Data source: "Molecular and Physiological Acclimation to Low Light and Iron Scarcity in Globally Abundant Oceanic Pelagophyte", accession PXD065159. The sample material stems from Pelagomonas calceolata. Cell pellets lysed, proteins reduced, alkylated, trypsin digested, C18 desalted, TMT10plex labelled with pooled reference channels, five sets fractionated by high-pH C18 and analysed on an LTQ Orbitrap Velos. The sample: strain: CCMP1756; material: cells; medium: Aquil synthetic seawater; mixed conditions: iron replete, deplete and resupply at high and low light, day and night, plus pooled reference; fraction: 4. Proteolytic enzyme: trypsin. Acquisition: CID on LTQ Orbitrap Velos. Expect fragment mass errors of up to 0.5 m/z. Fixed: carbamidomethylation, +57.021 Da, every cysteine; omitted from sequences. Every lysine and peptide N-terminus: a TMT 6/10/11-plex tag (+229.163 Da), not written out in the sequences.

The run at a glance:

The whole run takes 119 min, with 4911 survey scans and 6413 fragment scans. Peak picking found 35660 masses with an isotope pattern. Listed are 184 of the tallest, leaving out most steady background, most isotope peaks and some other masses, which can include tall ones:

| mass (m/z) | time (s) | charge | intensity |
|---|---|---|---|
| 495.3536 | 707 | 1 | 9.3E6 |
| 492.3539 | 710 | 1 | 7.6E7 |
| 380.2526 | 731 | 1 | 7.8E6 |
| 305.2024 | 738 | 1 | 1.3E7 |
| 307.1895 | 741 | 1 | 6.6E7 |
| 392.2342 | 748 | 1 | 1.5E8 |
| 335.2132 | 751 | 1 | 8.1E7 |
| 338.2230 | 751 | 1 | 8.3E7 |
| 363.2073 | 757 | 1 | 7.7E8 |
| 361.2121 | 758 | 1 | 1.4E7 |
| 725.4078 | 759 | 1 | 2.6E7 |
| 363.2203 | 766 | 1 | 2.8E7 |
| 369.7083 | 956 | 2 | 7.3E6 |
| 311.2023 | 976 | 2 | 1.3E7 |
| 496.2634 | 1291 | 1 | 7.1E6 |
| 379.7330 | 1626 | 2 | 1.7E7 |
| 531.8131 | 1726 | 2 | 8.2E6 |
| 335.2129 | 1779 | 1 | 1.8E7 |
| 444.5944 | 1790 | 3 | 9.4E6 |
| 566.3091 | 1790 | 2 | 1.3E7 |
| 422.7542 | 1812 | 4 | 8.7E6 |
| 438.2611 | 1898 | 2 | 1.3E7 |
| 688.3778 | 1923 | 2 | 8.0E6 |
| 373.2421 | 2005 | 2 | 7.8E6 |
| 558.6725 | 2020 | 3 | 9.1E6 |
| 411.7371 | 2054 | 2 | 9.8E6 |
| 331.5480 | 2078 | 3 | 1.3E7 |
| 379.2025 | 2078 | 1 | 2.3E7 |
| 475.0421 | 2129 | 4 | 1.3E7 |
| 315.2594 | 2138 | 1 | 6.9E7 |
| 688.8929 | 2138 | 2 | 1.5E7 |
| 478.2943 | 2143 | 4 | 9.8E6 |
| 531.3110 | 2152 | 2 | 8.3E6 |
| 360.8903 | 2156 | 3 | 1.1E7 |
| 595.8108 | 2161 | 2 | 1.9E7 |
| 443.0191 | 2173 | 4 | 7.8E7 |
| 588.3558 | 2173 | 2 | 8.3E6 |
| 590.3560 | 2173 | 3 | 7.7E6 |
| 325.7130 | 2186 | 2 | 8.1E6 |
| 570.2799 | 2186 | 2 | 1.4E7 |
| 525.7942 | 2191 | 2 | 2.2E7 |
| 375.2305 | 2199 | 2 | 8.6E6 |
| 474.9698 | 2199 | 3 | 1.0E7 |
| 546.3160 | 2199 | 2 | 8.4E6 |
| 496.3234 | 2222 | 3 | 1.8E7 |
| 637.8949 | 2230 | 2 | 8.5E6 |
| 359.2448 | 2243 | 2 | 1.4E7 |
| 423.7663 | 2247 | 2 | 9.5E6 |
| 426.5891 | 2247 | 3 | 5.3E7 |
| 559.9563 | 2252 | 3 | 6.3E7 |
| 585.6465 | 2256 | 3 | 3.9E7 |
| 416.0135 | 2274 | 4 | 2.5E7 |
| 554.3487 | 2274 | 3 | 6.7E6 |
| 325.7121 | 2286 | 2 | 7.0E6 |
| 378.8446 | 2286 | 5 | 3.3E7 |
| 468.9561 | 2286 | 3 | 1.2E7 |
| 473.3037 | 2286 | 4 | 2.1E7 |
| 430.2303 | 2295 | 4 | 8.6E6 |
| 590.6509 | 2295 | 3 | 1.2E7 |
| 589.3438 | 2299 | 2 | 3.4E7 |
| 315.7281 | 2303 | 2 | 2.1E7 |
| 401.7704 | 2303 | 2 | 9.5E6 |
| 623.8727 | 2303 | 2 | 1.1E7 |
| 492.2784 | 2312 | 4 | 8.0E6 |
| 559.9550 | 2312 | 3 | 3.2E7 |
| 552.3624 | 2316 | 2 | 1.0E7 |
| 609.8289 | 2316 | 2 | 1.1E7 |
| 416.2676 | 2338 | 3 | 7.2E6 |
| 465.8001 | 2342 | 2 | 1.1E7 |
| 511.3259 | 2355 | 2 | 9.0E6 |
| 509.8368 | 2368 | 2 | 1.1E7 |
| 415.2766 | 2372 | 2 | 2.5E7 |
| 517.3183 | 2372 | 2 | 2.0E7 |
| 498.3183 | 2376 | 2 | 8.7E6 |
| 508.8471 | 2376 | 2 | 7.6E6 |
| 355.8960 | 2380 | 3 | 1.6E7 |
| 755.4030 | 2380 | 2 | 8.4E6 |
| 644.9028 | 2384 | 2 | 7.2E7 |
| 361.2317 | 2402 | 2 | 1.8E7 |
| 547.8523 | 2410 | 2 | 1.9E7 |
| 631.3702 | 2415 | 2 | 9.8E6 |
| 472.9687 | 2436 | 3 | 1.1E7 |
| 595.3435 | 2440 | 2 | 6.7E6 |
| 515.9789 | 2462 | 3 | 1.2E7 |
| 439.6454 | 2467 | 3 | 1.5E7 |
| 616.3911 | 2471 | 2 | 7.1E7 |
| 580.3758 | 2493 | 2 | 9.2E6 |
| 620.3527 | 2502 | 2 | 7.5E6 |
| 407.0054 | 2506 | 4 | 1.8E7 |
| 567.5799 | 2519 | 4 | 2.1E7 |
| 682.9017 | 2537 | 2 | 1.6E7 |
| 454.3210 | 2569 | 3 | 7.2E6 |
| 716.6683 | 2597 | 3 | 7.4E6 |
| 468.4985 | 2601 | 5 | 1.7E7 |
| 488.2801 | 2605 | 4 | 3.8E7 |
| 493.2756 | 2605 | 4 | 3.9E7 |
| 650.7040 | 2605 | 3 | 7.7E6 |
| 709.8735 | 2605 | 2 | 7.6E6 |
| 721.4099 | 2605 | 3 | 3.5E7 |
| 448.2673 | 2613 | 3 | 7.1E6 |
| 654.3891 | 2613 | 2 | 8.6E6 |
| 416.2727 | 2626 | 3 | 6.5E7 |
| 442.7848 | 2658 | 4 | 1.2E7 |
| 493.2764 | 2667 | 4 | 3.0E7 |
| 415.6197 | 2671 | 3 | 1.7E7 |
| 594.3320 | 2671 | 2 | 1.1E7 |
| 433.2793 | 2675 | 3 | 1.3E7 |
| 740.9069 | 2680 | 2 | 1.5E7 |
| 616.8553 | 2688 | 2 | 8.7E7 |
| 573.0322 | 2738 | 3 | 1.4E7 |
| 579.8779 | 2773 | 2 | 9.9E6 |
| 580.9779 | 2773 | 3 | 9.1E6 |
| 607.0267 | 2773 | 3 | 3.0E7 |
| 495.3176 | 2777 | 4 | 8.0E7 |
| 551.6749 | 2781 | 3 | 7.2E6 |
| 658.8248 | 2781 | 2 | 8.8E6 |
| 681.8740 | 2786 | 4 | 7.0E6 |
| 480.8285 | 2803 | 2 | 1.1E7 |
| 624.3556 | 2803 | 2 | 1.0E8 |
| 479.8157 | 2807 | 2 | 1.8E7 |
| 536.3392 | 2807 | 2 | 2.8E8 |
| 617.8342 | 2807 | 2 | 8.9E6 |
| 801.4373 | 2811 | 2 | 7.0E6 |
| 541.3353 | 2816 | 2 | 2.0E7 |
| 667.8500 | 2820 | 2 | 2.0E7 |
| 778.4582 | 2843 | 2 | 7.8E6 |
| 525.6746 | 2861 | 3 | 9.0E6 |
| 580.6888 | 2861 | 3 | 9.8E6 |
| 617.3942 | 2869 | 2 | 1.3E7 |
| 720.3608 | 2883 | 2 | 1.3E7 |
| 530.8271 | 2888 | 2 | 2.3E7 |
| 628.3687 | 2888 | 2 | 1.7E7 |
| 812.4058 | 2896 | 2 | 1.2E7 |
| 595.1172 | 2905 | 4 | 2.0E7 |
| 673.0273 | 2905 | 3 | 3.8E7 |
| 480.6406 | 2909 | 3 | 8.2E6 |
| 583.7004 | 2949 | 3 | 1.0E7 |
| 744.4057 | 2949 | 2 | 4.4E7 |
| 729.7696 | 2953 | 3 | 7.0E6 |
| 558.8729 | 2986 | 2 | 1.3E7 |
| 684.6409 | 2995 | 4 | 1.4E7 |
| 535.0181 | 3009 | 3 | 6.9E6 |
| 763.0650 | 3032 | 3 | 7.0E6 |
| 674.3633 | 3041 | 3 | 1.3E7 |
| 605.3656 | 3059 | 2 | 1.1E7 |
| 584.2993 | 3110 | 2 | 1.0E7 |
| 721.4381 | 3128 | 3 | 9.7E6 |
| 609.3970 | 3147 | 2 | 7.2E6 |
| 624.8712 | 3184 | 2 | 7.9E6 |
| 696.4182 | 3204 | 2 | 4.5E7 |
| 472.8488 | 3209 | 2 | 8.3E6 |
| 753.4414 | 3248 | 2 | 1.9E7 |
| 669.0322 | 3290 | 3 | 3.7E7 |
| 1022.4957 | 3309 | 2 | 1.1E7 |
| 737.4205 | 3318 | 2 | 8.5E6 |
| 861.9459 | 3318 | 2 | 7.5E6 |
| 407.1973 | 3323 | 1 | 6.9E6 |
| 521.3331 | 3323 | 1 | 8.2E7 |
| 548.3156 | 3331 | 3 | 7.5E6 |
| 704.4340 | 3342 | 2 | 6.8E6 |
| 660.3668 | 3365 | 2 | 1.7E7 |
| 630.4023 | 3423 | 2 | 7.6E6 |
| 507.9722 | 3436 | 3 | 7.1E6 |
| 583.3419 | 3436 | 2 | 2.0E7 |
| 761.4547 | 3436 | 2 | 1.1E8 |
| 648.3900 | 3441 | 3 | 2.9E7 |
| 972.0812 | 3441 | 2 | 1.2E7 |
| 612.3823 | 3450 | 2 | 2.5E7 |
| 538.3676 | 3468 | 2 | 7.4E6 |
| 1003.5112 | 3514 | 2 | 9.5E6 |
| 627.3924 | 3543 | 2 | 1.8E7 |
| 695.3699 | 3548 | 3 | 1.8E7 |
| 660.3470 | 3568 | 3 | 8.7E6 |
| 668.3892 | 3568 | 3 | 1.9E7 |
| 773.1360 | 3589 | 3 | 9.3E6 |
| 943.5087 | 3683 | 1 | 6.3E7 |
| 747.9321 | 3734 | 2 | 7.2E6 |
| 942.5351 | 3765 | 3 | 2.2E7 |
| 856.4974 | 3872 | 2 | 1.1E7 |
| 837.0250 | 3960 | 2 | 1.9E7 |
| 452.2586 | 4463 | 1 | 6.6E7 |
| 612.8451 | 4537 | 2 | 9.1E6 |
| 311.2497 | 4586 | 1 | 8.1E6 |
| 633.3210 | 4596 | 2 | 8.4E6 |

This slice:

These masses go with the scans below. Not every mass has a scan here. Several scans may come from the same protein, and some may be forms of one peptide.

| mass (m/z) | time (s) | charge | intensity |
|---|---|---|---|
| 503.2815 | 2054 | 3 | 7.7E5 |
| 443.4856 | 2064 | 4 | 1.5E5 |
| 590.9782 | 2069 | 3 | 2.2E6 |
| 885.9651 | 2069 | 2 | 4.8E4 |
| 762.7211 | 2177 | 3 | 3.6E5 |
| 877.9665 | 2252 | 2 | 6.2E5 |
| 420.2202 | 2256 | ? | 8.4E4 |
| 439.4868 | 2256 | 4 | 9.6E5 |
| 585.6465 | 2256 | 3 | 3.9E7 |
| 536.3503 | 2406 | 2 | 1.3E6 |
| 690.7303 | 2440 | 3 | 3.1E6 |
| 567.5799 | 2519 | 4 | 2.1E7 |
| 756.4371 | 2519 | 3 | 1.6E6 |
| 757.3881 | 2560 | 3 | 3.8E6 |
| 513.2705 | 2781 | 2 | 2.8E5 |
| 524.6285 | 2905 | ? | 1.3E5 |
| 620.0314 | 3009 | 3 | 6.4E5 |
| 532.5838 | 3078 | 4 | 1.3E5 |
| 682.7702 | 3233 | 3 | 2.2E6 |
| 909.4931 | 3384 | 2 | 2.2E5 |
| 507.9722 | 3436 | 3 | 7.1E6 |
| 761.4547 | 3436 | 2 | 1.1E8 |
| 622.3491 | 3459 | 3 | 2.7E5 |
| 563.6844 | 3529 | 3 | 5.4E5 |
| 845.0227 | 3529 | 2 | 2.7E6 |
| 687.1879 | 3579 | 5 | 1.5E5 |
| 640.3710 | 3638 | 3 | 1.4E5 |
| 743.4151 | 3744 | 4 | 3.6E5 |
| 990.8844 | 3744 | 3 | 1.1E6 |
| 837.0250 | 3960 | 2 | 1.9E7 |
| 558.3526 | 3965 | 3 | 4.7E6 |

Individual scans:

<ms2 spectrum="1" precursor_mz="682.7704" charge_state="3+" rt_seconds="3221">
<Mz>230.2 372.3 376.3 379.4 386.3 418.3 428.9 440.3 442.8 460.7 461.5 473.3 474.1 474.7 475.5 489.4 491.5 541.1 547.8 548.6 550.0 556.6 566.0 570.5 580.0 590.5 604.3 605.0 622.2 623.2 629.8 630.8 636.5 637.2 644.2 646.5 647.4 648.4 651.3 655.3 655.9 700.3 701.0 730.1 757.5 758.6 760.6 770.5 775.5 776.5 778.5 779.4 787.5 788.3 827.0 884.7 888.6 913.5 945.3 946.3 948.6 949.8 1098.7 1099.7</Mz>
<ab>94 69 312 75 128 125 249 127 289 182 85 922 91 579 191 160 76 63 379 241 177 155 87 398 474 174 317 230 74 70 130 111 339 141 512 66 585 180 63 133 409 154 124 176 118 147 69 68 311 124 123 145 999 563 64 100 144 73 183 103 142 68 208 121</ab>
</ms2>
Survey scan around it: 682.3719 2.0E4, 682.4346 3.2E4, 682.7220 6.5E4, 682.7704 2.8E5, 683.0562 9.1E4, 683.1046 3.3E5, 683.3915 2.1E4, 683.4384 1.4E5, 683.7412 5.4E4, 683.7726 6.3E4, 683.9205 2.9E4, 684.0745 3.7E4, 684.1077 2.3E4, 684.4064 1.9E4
Best match: KM[Oxidation]TIPLIQGTIK
Confidence: secure, 99%
Could also be: none
Peaks accounted for:
376.3  y1
489.4  y2
590.5  y3
647.4  y4
775.5  y5
888.6  y6
1098.7  y8
550.0  y8++
418.3  b3++
948.6  b4
474.7  b4++
580.0  b6++
636.5  b7++
700.3  b8++
779.4  b10++
757.5  y5-H2O
541.1  y8-H2O++
770.5  b10-H2O++
827.0  b11-H2O++
648.4  y4 isotope
776.5  y5 isotope
1099.7  y8 isotope

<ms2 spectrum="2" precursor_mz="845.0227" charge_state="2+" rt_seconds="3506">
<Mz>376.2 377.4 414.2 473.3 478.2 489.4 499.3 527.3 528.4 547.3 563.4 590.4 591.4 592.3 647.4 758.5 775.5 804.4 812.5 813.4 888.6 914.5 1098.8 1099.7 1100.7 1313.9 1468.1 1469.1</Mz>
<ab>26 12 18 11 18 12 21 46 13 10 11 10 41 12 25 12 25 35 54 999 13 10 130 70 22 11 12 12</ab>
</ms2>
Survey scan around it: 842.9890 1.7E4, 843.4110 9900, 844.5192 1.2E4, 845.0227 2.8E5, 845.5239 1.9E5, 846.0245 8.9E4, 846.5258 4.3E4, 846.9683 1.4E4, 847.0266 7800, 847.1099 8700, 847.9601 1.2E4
Relative to scan 1, the neutral mass is about 357.26 Da lighter. Shared peaks include scan 1's y1, y2, y3, y4, y5 and y8. Moved by the same mass: that scan's b4 to 591.4 (b3 here).
Best match: M[Oxidation]TIPLIQGTIK
Confidence: secure, 99%
Could also be: none
Peaks accounted for:
376.2  y1
489.4  y2
590.4  y3
647.4  y4
775.5  y5
1098.8  y8
478.2  b2
591.4  b3
914.5  b6
563.4  a3
592.3  b3 isotope

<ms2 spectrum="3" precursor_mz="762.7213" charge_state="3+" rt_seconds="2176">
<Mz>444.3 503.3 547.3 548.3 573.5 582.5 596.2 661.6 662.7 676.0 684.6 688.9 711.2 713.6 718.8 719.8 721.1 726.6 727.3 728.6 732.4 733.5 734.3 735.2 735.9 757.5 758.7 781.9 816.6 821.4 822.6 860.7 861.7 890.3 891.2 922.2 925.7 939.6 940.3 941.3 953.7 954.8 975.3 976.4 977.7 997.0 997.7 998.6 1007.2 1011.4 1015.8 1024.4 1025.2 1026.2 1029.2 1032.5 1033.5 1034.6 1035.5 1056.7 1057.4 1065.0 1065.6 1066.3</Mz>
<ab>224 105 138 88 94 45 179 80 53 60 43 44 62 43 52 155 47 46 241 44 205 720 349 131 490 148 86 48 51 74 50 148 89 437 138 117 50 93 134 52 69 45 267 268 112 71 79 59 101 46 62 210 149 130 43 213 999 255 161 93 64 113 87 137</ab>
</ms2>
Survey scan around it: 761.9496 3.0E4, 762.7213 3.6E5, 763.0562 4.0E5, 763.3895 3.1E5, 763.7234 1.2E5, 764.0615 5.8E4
Best match: SGESAATKCDM[Oxidation]TEVAVR
Confidence: secure, 99%
Could also be: none
Peaks accounted for:
444.3  y4
573.5  y5
821.4  y7
727.3  y10++
503.3  b3
732.4  b6
596.2  b8++
676.0  b9++
733.5  b10++
922.2  b13++
1007.2  b15++
1056.7  b16++
822.6  y7 isotope

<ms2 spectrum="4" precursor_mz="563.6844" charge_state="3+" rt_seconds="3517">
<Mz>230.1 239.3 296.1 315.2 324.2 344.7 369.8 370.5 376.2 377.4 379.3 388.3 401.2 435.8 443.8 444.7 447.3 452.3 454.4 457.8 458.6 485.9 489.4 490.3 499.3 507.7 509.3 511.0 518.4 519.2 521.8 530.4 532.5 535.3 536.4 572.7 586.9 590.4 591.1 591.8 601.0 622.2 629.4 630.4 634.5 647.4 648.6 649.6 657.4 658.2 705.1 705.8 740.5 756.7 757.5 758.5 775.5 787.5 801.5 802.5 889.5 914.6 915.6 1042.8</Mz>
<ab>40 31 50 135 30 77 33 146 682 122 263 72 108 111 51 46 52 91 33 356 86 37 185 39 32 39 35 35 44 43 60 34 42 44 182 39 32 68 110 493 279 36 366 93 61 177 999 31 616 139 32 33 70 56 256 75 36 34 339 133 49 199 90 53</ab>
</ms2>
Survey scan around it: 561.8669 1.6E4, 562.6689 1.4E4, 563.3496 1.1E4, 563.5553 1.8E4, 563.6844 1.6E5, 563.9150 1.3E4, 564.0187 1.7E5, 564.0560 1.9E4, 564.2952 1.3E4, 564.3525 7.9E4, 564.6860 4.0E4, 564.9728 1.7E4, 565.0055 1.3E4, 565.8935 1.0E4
The same neutral mass as scan 2, in a different charge state and at about the same time. Recurring here: scan 2's b6, y1, y2, y3, y4 and y5.
Best match: M[Oxidation]TIPLIQGTIK
Confidence: secure, 99%
Could also be: none
Peaks accounted for:
376.2  y1
489.4  y2
590.4  y3
647.4  y4
775.5  y5
388.3  y5++
801.5  b5
401.2  b5++
914.6  b6
457.8  b6++
521.8  b7++
601.0  b9++
629.4  y4-H2O
757.5  y5-H2O
379.3  y5-H2O++
435.8  y6-H2O++
591.8  b9-H2O++
648.6  b10-H2O++
657.4  b10++ or y10++
377.4  y1 isotope
490.3  y2 isotope
802.5  b5 isotope
915.6  b6 isotope

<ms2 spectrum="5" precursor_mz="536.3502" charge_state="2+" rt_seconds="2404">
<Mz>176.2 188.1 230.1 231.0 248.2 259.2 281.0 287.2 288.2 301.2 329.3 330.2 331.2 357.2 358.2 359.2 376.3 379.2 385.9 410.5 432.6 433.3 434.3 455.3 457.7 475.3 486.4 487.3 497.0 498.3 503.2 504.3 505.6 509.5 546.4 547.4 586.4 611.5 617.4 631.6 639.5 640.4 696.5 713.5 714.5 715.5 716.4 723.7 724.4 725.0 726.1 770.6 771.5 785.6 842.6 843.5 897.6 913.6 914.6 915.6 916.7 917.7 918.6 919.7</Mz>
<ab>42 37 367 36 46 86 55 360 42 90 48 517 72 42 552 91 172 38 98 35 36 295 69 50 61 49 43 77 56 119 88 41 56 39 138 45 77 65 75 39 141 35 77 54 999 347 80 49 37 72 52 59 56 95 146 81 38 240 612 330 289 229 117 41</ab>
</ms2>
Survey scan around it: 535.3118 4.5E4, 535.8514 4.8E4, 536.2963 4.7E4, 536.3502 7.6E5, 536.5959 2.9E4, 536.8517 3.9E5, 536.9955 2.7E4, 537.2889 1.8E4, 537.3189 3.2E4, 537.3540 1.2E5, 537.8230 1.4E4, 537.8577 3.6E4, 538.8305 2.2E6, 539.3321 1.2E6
Best match: GAPALGK
Confidence: secure, 99%
Could also be: none
Peaks accounted for:
376.3  y1
433.3  y2
546.4  y3
617.4  y4
714.5  y5
785.6  y6
287.2  b1
358.2  b2
455.3  b3
639.5  b5
259.2  a1
330.2  a2
498.3  a4
359.2  b2 isotope
434.3  y2 isotope
547.4  y3 isotope
640.4  b5 isotope
715.5  y5 isotope

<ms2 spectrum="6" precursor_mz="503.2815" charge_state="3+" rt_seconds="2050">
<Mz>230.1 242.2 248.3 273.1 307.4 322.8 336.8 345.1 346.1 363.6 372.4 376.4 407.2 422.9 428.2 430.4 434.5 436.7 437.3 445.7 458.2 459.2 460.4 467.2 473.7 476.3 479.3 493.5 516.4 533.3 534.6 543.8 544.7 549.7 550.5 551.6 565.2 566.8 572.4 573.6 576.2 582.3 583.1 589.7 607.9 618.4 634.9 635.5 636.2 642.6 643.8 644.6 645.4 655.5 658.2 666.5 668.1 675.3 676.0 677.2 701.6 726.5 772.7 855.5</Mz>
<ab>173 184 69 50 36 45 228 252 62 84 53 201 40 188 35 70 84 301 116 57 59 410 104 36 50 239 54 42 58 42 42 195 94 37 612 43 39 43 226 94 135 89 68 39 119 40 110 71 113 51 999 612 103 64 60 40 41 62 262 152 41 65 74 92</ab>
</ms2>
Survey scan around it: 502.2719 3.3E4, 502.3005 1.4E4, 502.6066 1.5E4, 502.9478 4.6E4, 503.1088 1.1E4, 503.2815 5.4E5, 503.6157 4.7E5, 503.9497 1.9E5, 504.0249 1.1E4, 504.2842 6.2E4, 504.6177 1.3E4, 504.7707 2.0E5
Best match: DNGRAELM[Oxidation]K
Confidence: secure, 99%
Could also be: none
Peaks accounted for:
376.4  y1
636.2  y3
582.3  y8++
345.1  b1
459.2  b2
336.8  b4++
372.4  b5++
436.7  b6++
566.8  b8++
618.4  y3-H2O
460.4  b2 isotope

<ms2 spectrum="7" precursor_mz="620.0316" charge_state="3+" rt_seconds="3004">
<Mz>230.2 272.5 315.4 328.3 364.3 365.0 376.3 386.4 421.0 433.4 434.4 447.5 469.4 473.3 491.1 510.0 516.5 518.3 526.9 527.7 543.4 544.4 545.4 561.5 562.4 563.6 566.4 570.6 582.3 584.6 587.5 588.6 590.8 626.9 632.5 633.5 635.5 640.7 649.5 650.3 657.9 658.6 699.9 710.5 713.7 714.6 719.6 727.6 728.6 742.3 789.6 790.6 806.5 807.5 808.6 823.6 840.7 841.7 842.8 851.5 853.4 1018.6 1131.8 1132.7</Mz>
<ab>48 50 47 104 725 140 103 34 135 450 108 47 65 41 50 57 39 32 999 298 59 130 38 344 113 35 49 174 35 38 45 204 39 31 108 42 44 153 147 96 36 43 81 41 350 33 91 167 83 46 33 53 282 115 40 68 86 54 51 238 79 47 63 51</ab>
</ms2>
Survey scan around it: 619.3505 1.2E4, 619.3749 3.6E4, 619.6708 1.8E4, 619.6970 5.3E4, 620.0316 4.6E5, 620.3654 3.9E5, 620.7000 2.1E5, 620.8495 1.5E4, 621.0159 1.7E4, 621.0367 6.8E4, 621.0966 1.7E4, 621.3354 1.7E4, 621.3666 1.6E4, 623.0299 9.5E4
Best match: RLLDLPDSSAQGK
Confidence: secure, 99%
Could also be: none
Peaks accounted for:
376.3  y1
433.4  y2
561.5  y3
632.5  y4
719.6  y5
806.5  y6
1018.6  y8
510.0  y8++
1131.8  y9
566.4  y9++
386.4  b1
727.6  b4
364.3  b4++
840.7  b5
421.0  b5++
469.4  b6++
526.9  b7++
570.6  b8++
649.5  b10++
713.7  b11++
543.4  y3-H2O
544.4  y3-NH3
789.6  y6-NH3
710.5  b4-NH3
823.6  b5-NH3
640.7  b10-H2O++
584.6  a3
434.4  y2 isotope
545.4  y3-NH3 isotope
562.4  y3 isotope
633.5  y4 isotope
728.6  b4 isotope
807.5  y6 isotope
841.7  b5 isotope
1132.7  y9 isotope

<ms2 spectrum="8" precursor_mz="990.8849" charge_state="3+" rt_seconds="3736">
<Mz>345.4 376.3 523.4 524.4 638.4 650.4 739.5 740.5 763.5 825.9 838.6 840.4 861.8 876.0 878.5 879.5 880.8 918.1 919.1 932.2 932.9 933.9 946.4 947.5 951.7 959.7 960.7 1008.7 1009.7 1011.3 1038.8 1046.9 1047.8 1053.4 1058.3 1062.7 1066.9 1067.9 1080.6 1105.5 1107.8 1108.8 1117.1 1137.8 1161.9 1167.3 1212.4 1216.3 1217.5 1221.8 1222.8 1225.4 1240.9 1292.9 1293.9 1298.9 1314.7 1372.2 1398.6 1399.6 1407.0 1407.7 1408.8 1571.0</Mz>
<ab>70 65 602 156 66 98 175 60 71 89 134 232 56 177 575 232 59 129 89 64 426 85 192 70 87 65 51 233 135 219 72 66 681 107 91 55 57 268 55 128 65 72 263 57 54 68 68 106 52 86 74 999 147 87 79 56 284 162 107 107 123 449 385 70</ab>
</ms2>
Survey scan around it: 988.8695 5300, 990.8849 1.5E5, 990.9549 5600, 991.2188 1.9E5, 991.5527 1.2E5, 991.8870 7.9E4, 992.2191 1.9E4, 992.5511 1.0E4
Best match: DFGTLDTTGPSKANVGLVTDFK
Confidence: secure, 99%
Could also be: none
Peaks accounted for:
376.3  y1
523.4  y2
638.4  y3
739.5  y4
838.6  y5
951.7  y6
1008.7  y7
1221.8  y9
1292.9  y10
825.9  y11++
946.4  y14++
345.4  b1
650.4  b4
763.5  b5
878.5  b6
1080.6  b8
1137.8  b9
840.4  b12++
932.9  b14++
1167.3  b19++
1062.7  b8-H2O
1058.3  b17-H2O++
524.4  y2 isotope
740.5  y4 isotope
879.5  b6 isotope
1009.7  y7 isotope
1222.8  y9 isotope
1293.9  y10 isotope

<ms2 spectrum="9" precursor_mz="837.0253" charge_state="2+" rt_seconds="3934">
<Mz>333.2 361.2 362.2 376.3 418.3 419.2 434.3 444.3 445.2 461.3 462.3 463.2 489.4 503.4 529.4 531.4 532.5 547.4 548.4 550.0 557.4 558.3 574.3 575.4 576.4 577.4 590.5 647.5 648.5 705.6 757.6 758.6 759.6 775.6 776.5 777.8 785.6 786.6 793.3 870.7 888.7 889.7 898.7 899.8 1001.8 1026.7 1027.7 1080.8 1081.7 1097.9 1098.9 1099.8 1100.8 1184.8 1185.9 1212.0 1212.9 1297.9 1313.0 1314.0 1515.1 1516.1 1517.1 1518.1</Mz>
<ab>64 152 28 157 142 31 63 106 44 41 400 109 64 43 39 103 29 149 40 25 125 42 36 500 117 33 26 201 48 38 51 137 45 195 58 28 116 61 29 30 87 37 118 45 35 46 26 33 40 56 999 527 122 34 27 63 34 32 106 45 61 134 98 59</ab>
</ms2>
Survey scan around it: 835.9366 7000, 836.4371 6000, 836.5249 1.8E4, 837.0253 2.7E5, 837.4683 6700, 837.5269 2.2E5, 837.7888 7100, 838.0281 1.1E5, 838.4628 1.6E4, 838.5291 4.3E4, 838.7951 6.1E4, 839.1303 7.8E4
Against scan 2, the neutral mass is about 15.99 Da lighter. Shared peaks include scan 2's y1, y2, y3, y4, y5 and y8. Shifted by that mass: that scan's b2 to 462.3, b3 to 575.4, b6 to 898.7.
Best match: MTIPLIQGTIK
Confidence: secure, 99%
Could also be: none
Peaks accounted for:
376.3  y1
489.4  y2
590.5  y3
647.5  y4
775.6  y5
888.7  y6
1001.8  y7
1098.9  y8
550.0  y8++
1212.0  y9
1313.0  y10
361.2  b1
462.3  b2
575.4  b3
785.6  b5
898.7  b6
1026.7  b7
1184.8  b9
1297.9  b10
758.6  y5-NH3
1080.8  y8-H2O
1081.7  y8-NH3
444.3  b2-H2O
557.4  b3-H2O
333.2  a1
434.3  a2
547.4  a3
362.2  b1 isotope
445.2  b2-H2O isotope
463.2  b2 isotope
558.3  b3-H2O isotope
576.4  b3 isotope
648.5  y4 isotope
759.6  y5-NH3 isotope
776.5  y5 isotope
786.6  b5 isotope
889.7  y6 isotope
899.8  b6 isotope
1027.7  b7 isotope
1099.8  y8 isotope
1185.9  b9 isotope
1212.9  y9 isotope
1314.0  y10 isotope

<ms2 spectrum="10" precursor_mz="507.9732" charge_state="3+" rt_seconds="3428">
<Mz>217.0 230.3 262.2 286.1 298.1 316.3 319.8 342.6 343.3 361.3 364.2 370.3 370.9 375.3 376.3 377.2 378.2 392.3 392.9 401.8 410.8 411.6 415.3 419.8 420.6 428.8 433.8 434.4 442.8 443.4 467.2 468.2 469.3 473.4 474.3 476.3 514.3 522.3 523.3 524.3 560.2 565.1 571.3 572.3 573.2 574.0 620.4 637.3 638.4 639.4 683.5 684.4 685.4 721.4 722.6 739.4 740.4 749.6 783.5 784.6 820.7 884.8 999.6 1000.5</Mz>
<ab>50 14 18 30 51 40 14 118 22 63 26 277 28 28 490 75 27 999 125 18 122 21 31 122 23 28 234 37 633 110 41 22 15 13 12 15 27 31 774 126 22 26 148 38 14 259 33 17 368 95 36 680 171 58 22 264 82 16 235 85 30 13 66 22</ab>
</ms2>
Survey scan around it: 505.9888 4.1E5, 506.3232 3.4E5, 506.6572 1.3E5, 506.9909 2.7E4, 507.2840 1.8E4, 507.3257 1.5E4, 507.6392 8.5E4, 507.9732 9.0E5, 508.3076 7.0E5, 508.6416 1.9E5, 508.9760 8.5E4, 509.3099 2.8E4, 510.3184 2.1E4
Relative to scan 8, the neutral mass is about 1448.74 Da lighter. Recurring here: scan 8's y1, y2, y3 and y4. Moved by the same mass, divided by the ion's charge: that scan's b19++ to 442.8 (b7++ here).
Best match: ANVGLVTDFK
Confidence: secure, 99%
Could also be: none
Peaks accounted for:
376.3  y1
523.3  y2
638.4  y3
739.4  y4
370.3  y4++
419.8  y5++
415.3  b2
514.3  b3
571.3  b4
684.4  b5
342.6  b5++
783.5  b6
392.3  b6++
442.8  b7++
999.6  b8
574.0  b9++
620.4  y3-H2O
721.4  y4-H2O
410.8  y5-H2O++
433.8  b7-H2O++
377.2  y1 isotope
524.3  y2 isotope
572.3  b4 isotope
639.4  y3 isotope
685.4  b5 isotope
722.6  y4-H2O isotope
740.4  y4 isotope
784.6  b6 isotope
1000.5  b8 isotope

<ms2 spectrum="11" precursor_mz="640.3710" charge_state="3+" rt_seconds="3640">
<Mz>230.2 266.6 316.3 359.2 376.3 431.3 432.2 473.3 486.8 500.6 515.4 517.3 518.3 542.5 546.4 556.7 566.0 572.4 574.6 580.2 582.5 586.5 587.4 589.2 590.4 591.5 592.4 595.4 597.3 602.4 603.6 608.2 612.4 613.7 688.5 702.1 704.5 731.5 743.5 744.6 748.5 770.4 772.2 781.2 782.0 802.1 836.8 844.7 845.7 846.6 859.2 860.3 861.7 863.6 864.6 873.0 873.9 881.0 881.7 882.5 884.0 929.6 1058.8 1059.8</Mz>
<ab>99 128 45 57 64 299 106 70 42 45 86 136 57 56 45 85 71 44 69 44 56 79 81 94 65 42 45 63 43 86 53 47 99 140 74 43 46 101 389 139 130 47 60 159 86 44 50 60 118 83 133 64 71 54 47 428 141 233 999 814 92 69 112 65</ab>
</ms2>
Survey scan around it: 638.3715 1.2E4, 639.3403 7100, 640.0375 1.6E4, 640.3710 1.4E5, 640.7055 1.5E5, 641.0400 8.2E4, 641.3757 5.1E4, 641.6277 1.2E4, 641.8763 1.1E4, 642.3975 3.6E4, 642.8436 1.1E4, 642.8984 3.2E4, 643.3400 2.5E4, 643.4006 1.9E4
Best match: EGTLIWELSEKR
Confidence: secure, 99%
Could also be: none
Peaks accounted for:
266.6  y2++
748.5  y4
861.7  y5
431.3  y5++
589.2  y7++
702.1  y9++
781.2  y11++
359.2  b1
517.3  b3
743.5  b5
929.6  b6
1058.8  b7
586.5  b8++
873.0  b11++
731.5  y4-NH3
612.4  b4-H2O
602.4  a4
518.3  b3 isotope
744.6  b5 isotope
1059.8  b7 isotope

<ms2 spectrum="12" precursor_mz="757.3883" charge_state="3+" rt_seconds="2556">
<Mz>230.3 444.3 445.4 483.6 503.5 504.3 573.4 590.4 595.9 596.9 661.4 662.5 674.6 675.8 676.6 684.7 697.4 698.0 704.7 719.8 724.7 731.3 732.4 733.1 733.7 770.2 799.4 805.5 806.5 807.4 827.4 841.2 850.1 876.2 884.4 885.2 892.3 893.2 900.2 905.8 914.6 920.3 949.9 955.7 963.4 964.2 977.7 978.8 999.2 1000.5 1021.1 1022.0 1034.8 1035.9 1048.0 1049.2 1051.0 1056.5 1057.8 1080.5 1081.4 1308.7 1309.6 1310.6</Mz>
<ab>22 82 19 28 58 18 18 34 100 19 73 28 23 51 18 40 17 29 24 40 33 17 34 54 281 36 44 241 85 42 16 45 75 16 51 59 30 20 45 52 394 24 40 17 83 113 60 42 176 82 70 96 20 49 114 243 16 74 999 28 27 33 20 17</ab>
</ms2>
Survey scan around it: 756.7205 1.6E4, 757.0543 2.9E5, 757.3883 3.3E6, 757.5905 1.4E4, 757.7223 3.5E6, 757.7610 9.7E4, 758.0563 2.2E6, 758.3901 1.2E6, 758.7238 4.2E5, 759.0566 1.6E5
Relative to scan 3, the neutral mass is about 16.00 Da lighter. Recurring here: scan 3's b3, b6, b8++, b10++, y4 and y5. Moved by the same mass, divided by the ion's charge: scan 3's b15++ to 999.2.
Best match: SGESAATKCDMTEVAVR
Confidence: secure, 99%
Could also be: none
Peaks accounted for:
444.3  y4
573.4  y5
674.6  y6
920.3  y8
1080.5  y9
770.2  y11++
884.4  y14++
977.7  y16++
503.5  b3
590.4  b4
661.4  b5
732.4  b6
595.9  b8++
733.7  b10++
963.4  b14++
999.2  b15++
805.5  y7 or y12++
445.4  y4 isotope
504.3  b3 isotope
662.5  b5 isotope

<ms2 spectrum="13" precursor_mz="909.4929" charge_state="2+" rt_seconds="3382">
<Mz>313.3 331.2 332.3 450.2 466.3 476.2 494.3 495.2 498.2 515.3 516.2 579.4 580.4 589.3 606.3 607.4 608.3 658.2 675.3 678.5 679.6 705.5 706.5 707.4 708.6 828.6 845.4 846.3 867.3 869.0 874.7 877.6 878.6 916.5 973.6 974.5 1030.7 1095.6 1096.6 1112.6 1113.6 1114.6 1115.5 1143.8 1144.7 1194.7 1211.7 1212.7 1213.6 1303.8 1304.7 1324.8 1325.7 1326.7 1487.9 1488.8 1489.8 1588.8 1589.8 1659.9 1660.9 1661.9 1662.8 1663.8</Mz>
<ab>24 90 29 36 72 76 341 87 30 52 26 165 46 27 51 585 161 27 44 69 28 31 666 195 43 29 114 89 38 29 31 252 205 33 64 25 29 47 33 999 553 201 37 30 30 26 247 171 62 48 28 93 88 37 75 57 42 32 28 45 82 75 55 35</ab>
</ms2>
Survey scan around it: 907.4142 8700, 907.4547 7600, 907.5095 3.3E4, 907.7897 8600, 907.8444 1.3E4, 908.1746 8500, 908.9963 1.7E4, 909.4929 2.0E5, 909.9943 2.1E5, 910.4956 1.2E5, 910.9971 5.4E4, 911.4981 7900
Best match: TYIVPVAGICPENR
Confidence: secure, 99%
Could also be: none
Peaks accounted for:
515.3  y4
675.3  y5
845.4  y7
916.5  y8
1112.6  y10
1211.7  y11
606.3  y11++
1324.8  y12
1487.9  y13
331.2  b1
494.3  b2
607.4  b3
706.5  b4
973.6  b7
1030.7  b8
1143.8  b9
1303.8  b10
498.2  y4-NH3
1095.6  y10-NH3
1194.7  y11-NH3
476.2  b2-H2O
589.3  b3-H2O
466.3  a2
579.4  a3
678.5  a4
874.7  a6
495.2  b2 isotope
608.3  b3 isotope
707.4  b4 isotope
974.5  b7 isotope
1096.6  y10-NH3 isotope
1113.6  y10 isotope
1212.7  y11 isotope
1304.7  b10 isotope
1325.7  y12 isotope
1488.8  y13 isotope

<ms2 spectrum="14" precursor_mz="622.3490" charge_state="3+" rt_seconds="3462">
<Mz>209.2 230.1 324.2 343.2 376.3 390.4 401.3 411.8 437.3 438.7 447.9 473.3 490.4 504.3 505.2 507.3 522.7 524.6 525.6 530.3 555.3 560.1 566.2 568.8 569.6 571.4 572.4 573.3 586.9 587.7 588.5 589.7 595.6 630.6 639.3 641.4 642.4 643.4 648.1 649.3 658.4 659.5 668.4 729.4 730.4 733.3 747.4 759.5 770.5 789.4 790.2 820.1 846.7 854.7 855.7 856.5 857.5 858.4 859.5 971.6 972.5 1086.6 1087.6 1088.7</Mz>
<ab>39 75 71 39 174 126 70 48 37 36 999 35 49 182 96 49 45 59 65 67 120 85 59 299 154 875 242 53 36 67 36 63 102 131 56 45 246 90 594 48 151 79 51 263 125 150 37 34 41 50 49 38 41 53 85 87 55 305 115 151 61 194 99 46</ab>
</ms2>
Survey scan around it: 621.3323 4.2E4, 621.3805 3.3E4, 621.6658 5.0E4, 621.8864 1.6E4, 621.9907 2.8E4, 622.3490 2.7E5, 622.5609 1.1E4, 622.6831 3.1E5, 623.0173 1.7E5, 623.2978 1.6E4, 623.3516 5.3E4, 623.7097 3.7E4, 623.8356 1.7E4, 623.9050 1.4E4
Best match: IIDAHDLEAQEIIR
Confidence: secure, 99%
Could also be: none
Peaks accounted for:
401.3  y3
530.3  y4
658.4  y5
729.4  y6
858.4  y7
971.6  y8
1086.6  y9
648.1  y11++
343.2  b1
571.4  b3
642.4  b4
390.4  b5++
447.9  b6++
504.3  b7++
568.8  b8++
668.4  b10++
733.3  b11++
789.4  b12++
641.4  y5-NH3
595.6  b9-H2O++
572.4  b3 isotope
643.4  b4 isotope
730.4  y6 isotope
859.5  y7 isotope
972.5  y8 isotope
1087.6  y9 isotope

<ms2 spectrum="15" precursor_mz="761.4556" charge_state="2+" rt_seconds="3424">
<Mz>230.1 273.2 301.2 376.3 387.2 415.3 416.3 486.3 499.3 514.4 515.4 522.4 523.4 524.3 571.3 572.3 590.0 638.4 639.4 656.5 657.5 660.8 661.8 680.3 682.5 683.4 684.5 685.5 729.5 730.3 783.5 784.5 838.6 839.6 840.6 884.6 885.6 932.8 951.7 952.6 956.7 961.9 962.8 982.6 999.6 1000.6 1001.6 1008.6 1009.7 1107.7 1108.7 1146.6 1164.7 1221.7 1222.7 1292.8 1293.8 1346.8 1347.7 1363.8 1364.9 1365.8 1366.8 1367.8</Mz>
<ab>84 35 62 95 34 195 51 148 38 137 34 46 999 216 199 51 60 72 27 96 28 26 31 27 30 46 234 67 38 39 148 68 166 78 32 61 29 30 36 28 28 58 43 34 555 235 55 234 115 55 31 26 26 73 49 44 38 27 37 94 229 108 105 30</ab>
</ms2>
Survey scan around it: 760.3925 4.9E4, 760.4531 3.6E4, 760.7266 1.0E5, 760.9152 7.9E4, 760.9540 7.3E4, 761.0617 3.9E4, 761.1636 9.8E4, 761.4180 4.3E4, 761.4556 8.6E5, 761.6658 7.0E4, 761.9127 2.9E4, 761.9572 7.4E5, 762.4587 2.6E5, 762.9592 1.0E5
Same neutral mass as scan 10, in a different charge state and at about the same time. The peaks in common include scan 10's b3, b4, b5, b6, b8, y1, y2 and y3.
Best match: ANVGLVTDFK
Confidence: secure, 99%
Could also be: none
Peaks accounted for:
376.3  y1
523.4  y2
638.4  y3
838.6  y5
951.7  y6
1008.6  y7
1107.7  y8
1221.7  y9
301.2  b1
415.3  b2
514.4  b3
571.3  b4
684.5  b5
783.5  b6
884.6  b7
999.6  b8
1146.6  b9
982.6  b8-NH3
273.2  a1
387.2  a2
486.3  a3
656.5  a5
416.3  b2 isotope
515.4  b3 isotope
524.3  y2 isotope
572.3  b4 isotope
639.4  y3 isotope
685.5  b5 isotope
784.5  b6 isotope
839.6  y5 isotope
885.6  b7 isotope
952.6  y6 isotope
1000.6  b8 isotope
1009.7  y7 isotope
1108.7  y8 isotope
1222.7  y9 isotope

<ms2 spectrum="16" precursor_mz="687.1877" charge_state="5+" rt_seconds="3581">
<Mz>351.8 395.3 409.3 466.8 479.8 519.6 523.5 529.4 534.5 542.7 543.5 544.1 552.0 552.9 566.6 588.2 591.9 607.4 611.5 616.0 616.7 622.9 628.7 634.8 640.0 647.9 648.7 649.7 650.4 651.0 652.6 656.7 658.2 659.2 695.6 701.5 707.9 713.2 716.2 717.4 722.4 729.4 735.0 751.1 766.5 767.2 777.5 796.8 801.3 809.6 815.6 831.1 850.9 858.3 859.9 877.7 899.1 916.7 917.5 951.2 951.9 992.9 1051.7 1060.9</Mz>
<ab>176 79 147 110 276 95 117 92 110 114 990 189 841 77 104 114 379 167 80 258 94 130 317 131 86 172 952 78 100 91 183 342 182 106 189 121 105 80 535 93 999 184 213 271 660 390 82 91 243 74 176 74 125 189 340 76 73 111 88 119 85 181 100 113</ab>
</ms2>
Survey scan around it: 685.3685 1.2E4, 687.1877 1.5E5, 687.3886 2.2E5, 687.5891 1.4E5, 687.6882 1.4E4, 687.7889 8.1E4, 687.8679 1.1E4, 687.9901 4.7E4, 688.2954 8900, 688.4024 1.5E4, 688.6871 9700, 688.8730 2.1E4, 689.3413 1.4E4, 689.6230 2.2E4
Best match: VDKGVQPLFGTNGETVTQGIDDLGKR
Confidence: secure, 99%
Could also be: none
Peaks accounted for:
523.5  y7++
552.0  y8++
616.0  y9++
716.2  y11++
766.5  y12++
831.1  y13++
859.9  y14++
916.7  y15++
611.5  y15+++
543.5  b6++
591.9  b7++
648.7  b8++
722.4  b9++
951.2  b14++

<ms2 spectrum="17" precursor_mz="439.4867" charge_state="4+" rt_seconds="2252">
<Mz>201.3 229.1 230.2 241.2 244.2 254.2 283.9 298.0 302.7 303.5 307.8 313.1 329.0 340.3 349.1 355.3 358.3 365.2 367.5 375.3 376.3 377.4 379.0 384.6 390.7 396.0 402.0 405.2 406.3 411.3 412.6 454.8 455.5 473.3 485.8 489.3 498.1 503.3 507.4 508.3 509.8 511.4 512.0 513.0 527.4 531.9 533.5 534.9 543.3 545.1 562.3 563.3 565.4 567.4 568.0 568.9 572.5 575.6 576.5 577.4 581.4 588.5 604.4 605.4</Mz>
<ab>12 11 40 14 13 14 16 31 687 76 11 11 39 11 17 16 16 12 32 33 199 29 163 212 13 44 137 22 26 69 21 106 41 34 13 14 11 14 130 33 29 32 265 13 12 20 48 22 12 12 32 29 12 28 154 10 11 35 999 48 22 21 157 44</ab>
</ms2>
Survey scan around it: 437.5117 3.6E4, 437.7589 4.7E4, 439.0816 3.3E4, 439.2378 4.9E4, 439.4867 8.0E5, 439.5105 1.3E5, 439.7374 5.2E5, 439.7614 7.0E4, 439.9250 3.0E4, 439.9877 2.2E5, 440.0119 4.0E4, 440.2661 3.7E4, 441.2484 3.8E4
Best match: HNLDAGANEPMK
Confidence: secure, 99%
Could also be: none
Peaks accounted for:
376.3  y1
507.4  y2
604.4  y3
302.7  y3++
581.4  y9++
454.8  b7++
512.0  b8++
576.5  b9++
377.4  y1 isotope
508.3  y2 isotope
605.4  y3 isotope

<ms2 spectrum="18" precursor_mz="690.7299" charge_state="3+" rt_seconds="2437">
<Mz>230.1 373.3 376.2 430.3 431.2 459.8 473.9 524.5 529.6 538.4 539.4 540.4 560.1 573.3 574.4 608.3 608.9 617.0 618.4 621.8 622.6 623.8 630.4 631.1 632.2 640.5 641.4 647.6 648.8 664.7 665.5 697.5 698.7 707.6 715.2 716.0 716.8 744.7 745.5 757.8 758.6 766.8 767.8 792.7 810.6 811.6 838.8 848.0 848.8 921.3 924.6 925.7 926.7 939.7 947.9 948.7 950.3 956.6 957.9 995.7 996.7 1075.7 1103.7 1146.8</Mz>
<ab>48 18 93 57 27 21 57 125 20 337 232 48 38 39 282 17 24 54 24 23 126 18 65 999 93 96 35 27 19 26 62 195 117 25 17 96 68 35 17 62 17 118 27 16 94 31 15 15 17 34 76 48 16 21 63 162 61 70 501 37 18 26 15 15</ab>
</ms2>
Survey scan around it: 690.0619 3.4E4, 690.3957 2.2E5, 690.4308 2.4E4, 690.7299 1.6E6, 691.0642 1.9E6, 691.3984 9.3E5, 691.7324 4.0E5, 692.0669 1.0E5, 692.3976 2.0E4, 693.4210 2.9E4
Best match: SKANSEANLGTYK
Confidence: secure, 99%
Could also be: none
Peaks accounted for:
376.2  y1
539.4  y2
640.5  y3
697.5  y4
810.6  y5
924.6  y6
995.7  y7
430.3  b4++
473.9  b5++
1075.7  b6
538.4  b6++
1146.8  b7
631.1  b8++
716.0  b10++
766.8  b11++
621.8  b8-H2O++
540.4  y2 isotope
641.4  y3 isotope
811.6  y5 isotope
925.7  y6 isotope
996.7  y7 isotope

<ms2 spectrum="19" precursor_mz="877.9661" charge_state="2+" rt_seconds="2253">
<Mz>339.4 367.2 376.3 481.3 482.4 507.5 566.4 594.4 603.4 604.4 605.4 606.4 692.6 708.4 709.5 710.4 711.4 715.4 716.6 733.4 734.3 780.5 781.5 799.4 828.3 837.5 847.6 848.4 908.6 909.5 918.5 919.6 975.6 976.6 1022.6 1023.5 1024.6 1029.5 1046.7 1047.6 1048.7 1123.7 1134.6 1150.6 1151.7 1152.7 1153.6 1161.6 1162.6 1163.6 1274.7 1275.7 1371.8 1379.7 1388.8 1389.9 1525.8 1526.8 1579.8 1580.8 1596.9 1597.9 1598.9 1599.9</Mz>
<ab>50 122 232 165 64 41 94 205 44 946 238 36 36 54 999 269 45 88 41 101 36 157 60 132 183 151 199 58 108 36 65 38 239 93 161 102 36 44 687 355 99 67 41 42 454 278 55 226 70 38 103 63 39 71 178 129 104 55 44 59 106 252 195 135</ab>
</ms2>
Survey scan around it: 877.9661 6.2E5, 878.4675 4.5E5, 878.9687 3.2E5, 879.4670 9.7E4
Same neutral mass as scan 17, in a different charge state and at about the same time. The peaks in common include scan 17's y1, y2 and y3.
Best match: HNLDAGANEPMK
Confidence: secure, 99%
Could also be: none
Peaks accounted for:
376.3  y1
507.5  y2
604.4  y3
733.4  y4
847.6  y5
918.5  y6
975.6  y7
1046.7  y8
1161.6  y9
1274.7  y10
1388.8  y11
367.2  b1
481.3  b2
594.4  b3
709.5  b4
780.5  b5
837.5  b6
908.6  b7
1022.6  b8
1151.7  b9
1379.7  b11
1029.5  y8-NH3
1371.8  y11-NH3
1134.6  b9-NH3
339.4  a1
566.4  a3
1123.7  a9
482.4  b2 isotope
605.4  y3 isotope
710.4  b4 isotope
734.3  y4 isotope
781.5  b5 isotope
848.4  y5 isotope
909.5  b7 isotope
919.6  y6 isotope
976.6  y7 isotope
1023.5  b8 isotope
1047.6  y8 isotope
1152.7  b9 isotope
1162.6  y9 isotope
1275.7  y10 isotope
1389.9  y11 isotope

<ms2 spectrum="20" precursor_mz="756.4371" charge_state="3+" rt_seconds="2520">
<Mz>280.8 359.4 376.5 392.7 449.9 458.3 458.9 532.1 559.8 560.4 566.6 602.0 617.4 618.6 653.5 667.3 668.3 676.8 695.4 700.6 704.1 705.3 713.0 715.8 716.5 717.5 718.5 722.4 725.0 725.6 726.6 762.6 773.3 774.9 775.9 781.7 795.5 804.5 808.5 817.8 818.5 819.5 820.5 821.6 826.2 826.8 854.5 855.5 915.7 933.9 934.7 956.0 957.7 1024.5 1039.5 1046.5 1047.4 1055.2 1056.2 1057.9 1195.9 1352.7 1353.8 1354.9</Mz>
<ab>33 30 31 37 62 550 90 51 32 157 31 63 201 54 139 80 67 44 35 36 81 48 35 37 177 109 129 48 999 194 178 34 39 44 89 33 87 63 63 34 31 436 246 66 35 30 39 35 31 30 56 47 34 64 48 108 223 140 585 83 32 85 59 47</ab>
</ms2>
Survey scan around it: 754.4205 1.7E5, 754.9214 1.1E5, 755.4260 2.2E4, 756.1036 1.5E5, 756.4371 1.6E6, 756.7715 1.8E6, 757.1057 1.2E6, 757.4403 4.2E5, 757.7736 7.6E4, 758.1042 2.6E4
Best match: RGKDFGTLDTTGPSK
Confidence: secure, 99%
Could also be: none
Peaks accounted for:
560.4  y3
280.8  y3++
617.4  y4
718.5  y5
819.5  y6
934.7  y7
1352.7  y11
915.7  b4
458.3  b4++
667.3  b8++
725.0  b9++
775.9  b10++
826.2  b11++
854.5  b12++
618.6  y4 isotope
820.5  y6 isotope
1353.8  y11 isotope

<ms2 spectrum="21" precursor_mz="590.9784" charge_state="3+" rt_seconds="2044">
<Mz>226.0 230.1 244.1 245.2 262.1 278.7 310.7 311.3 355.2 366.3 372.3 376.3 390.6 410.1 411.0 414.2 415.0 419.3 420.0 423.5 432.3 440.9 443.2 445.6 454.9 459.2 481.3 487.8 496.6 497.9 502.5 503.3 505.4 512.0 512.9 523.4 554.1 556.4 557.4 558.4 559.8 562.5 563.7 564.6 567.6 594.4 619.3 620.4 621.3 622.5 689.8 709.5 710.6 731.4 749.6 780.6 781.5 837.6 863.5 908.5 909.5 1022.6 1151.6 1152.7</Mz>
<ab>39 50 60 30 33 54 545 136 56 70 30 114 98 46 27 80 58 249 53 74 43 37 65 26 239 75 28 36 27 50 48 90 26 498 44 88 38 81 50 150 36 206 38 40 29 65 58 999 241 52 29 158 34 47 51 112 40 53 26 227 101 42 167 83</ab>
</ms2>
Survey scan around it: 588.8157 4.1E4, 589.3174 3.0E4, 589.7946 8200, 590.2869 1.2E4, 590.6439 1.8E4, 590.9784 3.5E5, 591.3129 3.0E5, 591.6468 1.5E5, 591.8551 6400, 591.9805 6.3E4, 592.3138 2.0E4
Compared with scan 17, the neutral mass is about 16.00 Da heavier. The peaks in common include scan 17's b7++, b8++ and y1. Moved by the same mass, divided by the ion's charge: scan 17's y2 to 523.4, y3 to 620.4, y3++ to 310.7.
Best match: HNLDAGANEPM[Oxidation]K
Confidence: secure, 99%
Could also be: none
Peaks accounted for:
376.3  y1
523.4  y2
620.4  y3
310.7  y3++
749.6  y4
863.5  y5
432.3  y5++
481.3  b2
594.4  b3
709.5  b4
390.6  b5++
837.6  b6
419.3  b6++
908.5  b7
454.9  b7++
1022.6  b8
512.0  b8++
1151.6  b9
505.4  y2-H2O
731.4  y4-H2O
621.3  y3 isotope
710.6  b4 isotope
909.5  b7 isotope
1152.7  b9 isotope

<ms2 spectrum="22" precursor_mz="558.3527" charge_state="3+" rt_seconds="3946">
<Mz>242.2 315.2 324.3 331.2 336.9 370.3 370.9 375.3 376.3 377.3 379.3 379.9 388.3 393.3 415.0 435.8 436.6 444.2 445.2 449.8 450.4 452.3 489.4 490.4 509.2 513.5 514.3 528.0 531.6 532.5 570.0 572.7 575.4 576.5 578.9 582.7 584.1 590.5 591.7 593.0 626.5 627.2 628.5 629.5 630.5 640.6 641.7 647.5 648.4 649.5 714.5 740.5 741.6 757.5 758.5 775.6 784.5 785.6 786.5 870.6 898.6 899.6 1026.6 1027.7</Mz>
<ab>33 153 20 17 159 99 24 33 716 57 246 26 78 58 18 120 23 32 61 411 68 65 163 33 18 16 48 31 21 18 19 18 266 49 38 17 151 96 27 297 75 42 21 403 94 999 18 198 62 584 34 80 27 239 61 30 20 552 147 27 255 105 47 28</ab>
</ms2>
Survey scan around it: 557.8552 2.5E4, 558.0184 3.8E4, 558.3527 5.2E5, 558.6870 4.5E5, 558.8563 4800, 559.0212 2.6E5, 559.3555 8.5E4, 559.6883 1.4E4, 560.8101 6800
Same neutral mass as scan 9, in a different charge state and at about the same time. Recurring here: that scan's b5, b6, b7, y1, y2, y3, y4 and y5.
Best match: MTIPLIQGTIK
Confidence: secure, 99%
Could also be: none
Peaks accounted for:
376.3  y1
489.4  y2
590.5  y3
647.5  y4
324.3  y4++
775.6  y5
388.3  y5++
575.4  b3
336.9  b4++
785.6  b5
393.3  b5++
898.6  b6
449.8  b6++
1026.6  b7
593.0  b9++
649.5  b10++
629.5  y4-H2O
379.3  y5-H2O++
435.8  y6-H2O++
444.2  b2-H2O
584.1  b9-H2O++
640.6  b10-H2O++
757.5  y5-H2O or a5
377.3  y1 isotope
490.4  y2 isotope
576.5  b3 isotope
648.4  y4 isotope
786.5  b5 isotope
899.6  b6 isotope
1027.7  b7 isotope

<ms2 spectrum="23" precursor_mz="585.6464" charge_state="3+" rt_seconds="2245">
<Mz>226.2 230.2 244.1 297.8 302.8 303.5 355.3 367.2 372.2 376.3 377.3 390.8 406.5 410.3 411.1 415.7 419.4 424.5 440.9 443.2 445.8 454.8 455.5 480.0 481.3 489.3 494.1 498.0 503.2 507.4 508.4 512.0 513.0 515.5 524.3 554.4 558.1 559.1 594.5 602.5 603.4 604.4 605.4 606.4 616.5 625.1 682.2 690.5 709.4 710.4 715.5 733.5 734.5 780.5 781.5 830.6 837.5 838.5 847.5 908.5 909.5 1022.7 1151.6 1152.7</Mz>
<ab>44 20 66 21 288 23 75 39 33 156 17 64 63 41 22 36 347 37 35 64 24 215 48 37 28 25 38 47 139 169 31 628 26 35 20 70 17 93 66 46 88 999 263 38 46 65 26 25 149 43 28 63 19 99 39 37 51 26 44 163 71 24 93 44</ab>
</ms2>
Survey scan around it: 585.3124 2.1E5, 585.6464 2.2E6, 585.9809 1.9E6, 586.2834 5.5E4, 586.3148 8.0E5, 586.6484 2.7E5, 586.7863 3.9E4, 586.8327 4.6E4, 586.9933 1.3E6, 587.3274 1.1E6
The same neutral mass as scan 19, at another charge and at about the same time. Recurring here: that scan's b7, b8, b9, y1, y2, y3, y4 and y5.
Best match: HNLDAGANEPMK
Confidence: secure, 99%
Could also be: none
Peaks accounted for:
376.3  y1
507.4  y2
604.4  y3
302.8  y3++
733.5  y4
847.5  y5
481.3  b2
594.5  b3
297.8  b3++
709.4  b4
355.3  b4++
780.5  b5
390.8  b5++
837.5  b6
419.4  b6++
908.5  b7
454.8  b7++
1022.7  b8
512.0  b8++
1151.6  b9
625.1  b10++
690.5  b11++
489.3  y2-H2O
715.5  y4-H2O
503.2  b8-H2O++ or b8-NH3++
377.3  y1 isotope
508.4  y2 isotope
605.4  y3 isotope
710.4  b4 isotope
734.5  y4 isotope
781.5  b5 isotope
838.5  b6 isotope
909.5  b7 isotope
1152.7  b9 isotope

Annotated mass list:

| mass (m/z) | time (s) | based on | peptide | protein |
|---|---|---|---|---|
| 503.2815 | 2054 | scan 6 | DNGRAELM[Oxidation]K | Mannan endo-1,6-alpha-mannosidase (A0A8J2SAQ3) |
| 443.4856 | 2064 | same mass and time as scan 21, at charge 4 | HNLDAGANEPM[Oxidation]K | Mannan endo-1,6-alpha-mannosidase (A0A8J2SAQ3) |
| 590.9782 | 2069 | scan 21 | HNLDAGANEPM[Oxidation]K | Mannan endo-1,6-alpha-mannosidase (A0A8J2SAQ3) |
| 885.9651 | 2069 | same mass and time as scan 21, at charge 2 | HNLDAGANEPM[Oxidation]K | Mannan endo-1,6-alpha-mannosidase (A0A8J2SAQ3) |
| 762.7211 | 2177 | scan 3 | SGESAATKCDM[Oxidation]TEVAVR | Fructose-bisphosphate aldolase (A0A8J2S7Y7) |
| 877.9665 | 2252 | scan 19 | HNLDAGANEPMK | Mannan endo-1,6-alpha-mannosidase (A0A8J2SAQ3) |
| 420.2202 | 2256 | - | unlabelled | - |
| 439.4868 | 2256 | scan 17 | HNLDAGANEPMK | Mannan endo-1,6-alpha-mannosidase (A0A8J2SAQ3) |
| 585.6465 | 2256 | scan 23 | HNLDAGANEPMK | Mannan endo-1,6-alpha-mannosidase (A0A8J2SAQ3) |
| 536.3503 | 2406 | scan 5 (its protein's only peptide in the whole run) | GAPALGK | Uncharacterized protein (A0A7S3ZW96) (rests on one peptide) |
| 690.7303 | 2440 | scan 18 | SKANSEANLGTYK | Fructose-bisphosphate aldolase (A0A8J2S7Y7) |
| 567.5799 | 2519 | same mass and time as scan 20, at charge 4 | RGKDFGTLDTTGPSK | Mannan endo-1,6-alpha-mannosidase (A0A8J2SAQ3) |
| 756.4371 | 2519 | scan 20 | RGKDFGTLDTTGPSK | Mannan endo-1,6-alpha-mannosidase (A0A8J2SAQ3) |
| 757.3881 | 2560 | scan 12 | SGESAATKCDMTEVAVR | Fructose-bisphosphate aldolase (A0A8J2S7Y7) |
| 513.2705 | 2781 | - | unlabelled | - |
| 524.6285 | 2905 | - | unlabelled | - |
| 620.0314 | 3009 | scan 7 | RLLDLPDSSAQGK | Coatomer subunit alpha (A0A8J2X1H8) |
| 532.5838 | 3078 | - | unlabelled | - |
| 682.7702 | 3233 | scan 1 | KM[Oxidation]TIPLIQGTIK | Mannan endo-1,6-alpha-mannosidase (A0A8J2SAQ3) |
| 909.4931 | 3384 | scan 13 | TYIVPVAGICPENR | Coatomer subunit alpha (A0A8J2X1H8) |
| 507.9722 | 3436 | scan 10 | ANVGLVTDFK | Mannan endo-1,6-alpha-mannosidase (A0A8J2SAQ3) |
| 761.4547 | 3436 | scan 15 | ANVGLVTDFK | Mannan endo-1,6-alpha-mannosidase (A0A8J2SAQ3) |
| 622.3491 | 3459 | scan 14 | IIDAHDLEAQEIIR | CSC1/OSCA1-like 7TM region domain-containing protein (A0A7S4A2Z5) |
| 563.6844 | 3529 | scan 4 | M[Oxidation]TIPLIQGTIK | Mannan endo-1,6-alpha-mannosidase (A0A8J2SAQ3) |
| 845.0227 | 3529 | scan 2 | M[Oxidation]TIPLIQGTIK | Mannan endo-1,6-alpha-mannosidase (A0A8J2SAQ3) |
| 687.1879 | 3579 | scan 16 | VDKGVQPLFGTNGETVTQGIDDLGKR | Fructose-bisphosphate aldolase (A0A8J2S7Y7) |
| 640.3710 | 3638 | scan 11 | EGTLIWELSEKR | Mannan endo-1,6-alpha-mannosidase (A0A8J2SAQ3) |
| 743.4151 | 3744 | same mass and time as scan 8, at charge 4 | DFGTLDTTGPSKANVGLVTDFK | Mannan endo-1,6-alpha-mannosidase (A0A8J2SAQ3) |
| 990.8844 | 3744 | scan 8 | DFGTLDTTGPSKANVGLVTDFK | Mannan endo-1,6-alpha-mannosidase (A0A8J2SAQ3) |
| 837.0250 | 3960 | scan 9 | MTIPLIQGTIK | Mannan endo-1,6-alpha-mannosidase (A0A8J2SAQ3) |
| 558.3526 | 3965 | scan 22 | MTIPLIQGTIK | Mannan endo-1,6-alpha-mannosidase (A0A8J2SAQ3) |

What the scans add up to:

- Scans 1, 2, 4, 6, 8, 9, 10, 11, 15, 17, 19, 20, 21, 22 and 23: 8 peptides of Mannan endo-1,6-alpha-mannosidase (PECAL_2P09050, A0A8J2SAQ3). These scans cover residues 153-161, 233-268, 292-303 and 362-373 of its 469 residues.
- Scans 3, 12, 16 and 18: 3 peptides of Fructose-bisphosphate aldolase (PECAL_1P30670, A0A8J2S7Y7). These scans cover residues 104-129, 233-249 and 329-341 of its 360 residues.
- Scans 7 and 13: 2 peptides of Coatomer subunit alpha (PECAL_5P09340, A0A8J2X1H8). These scans cover residues 926-939 and 1140-1152 of its 1245 residues.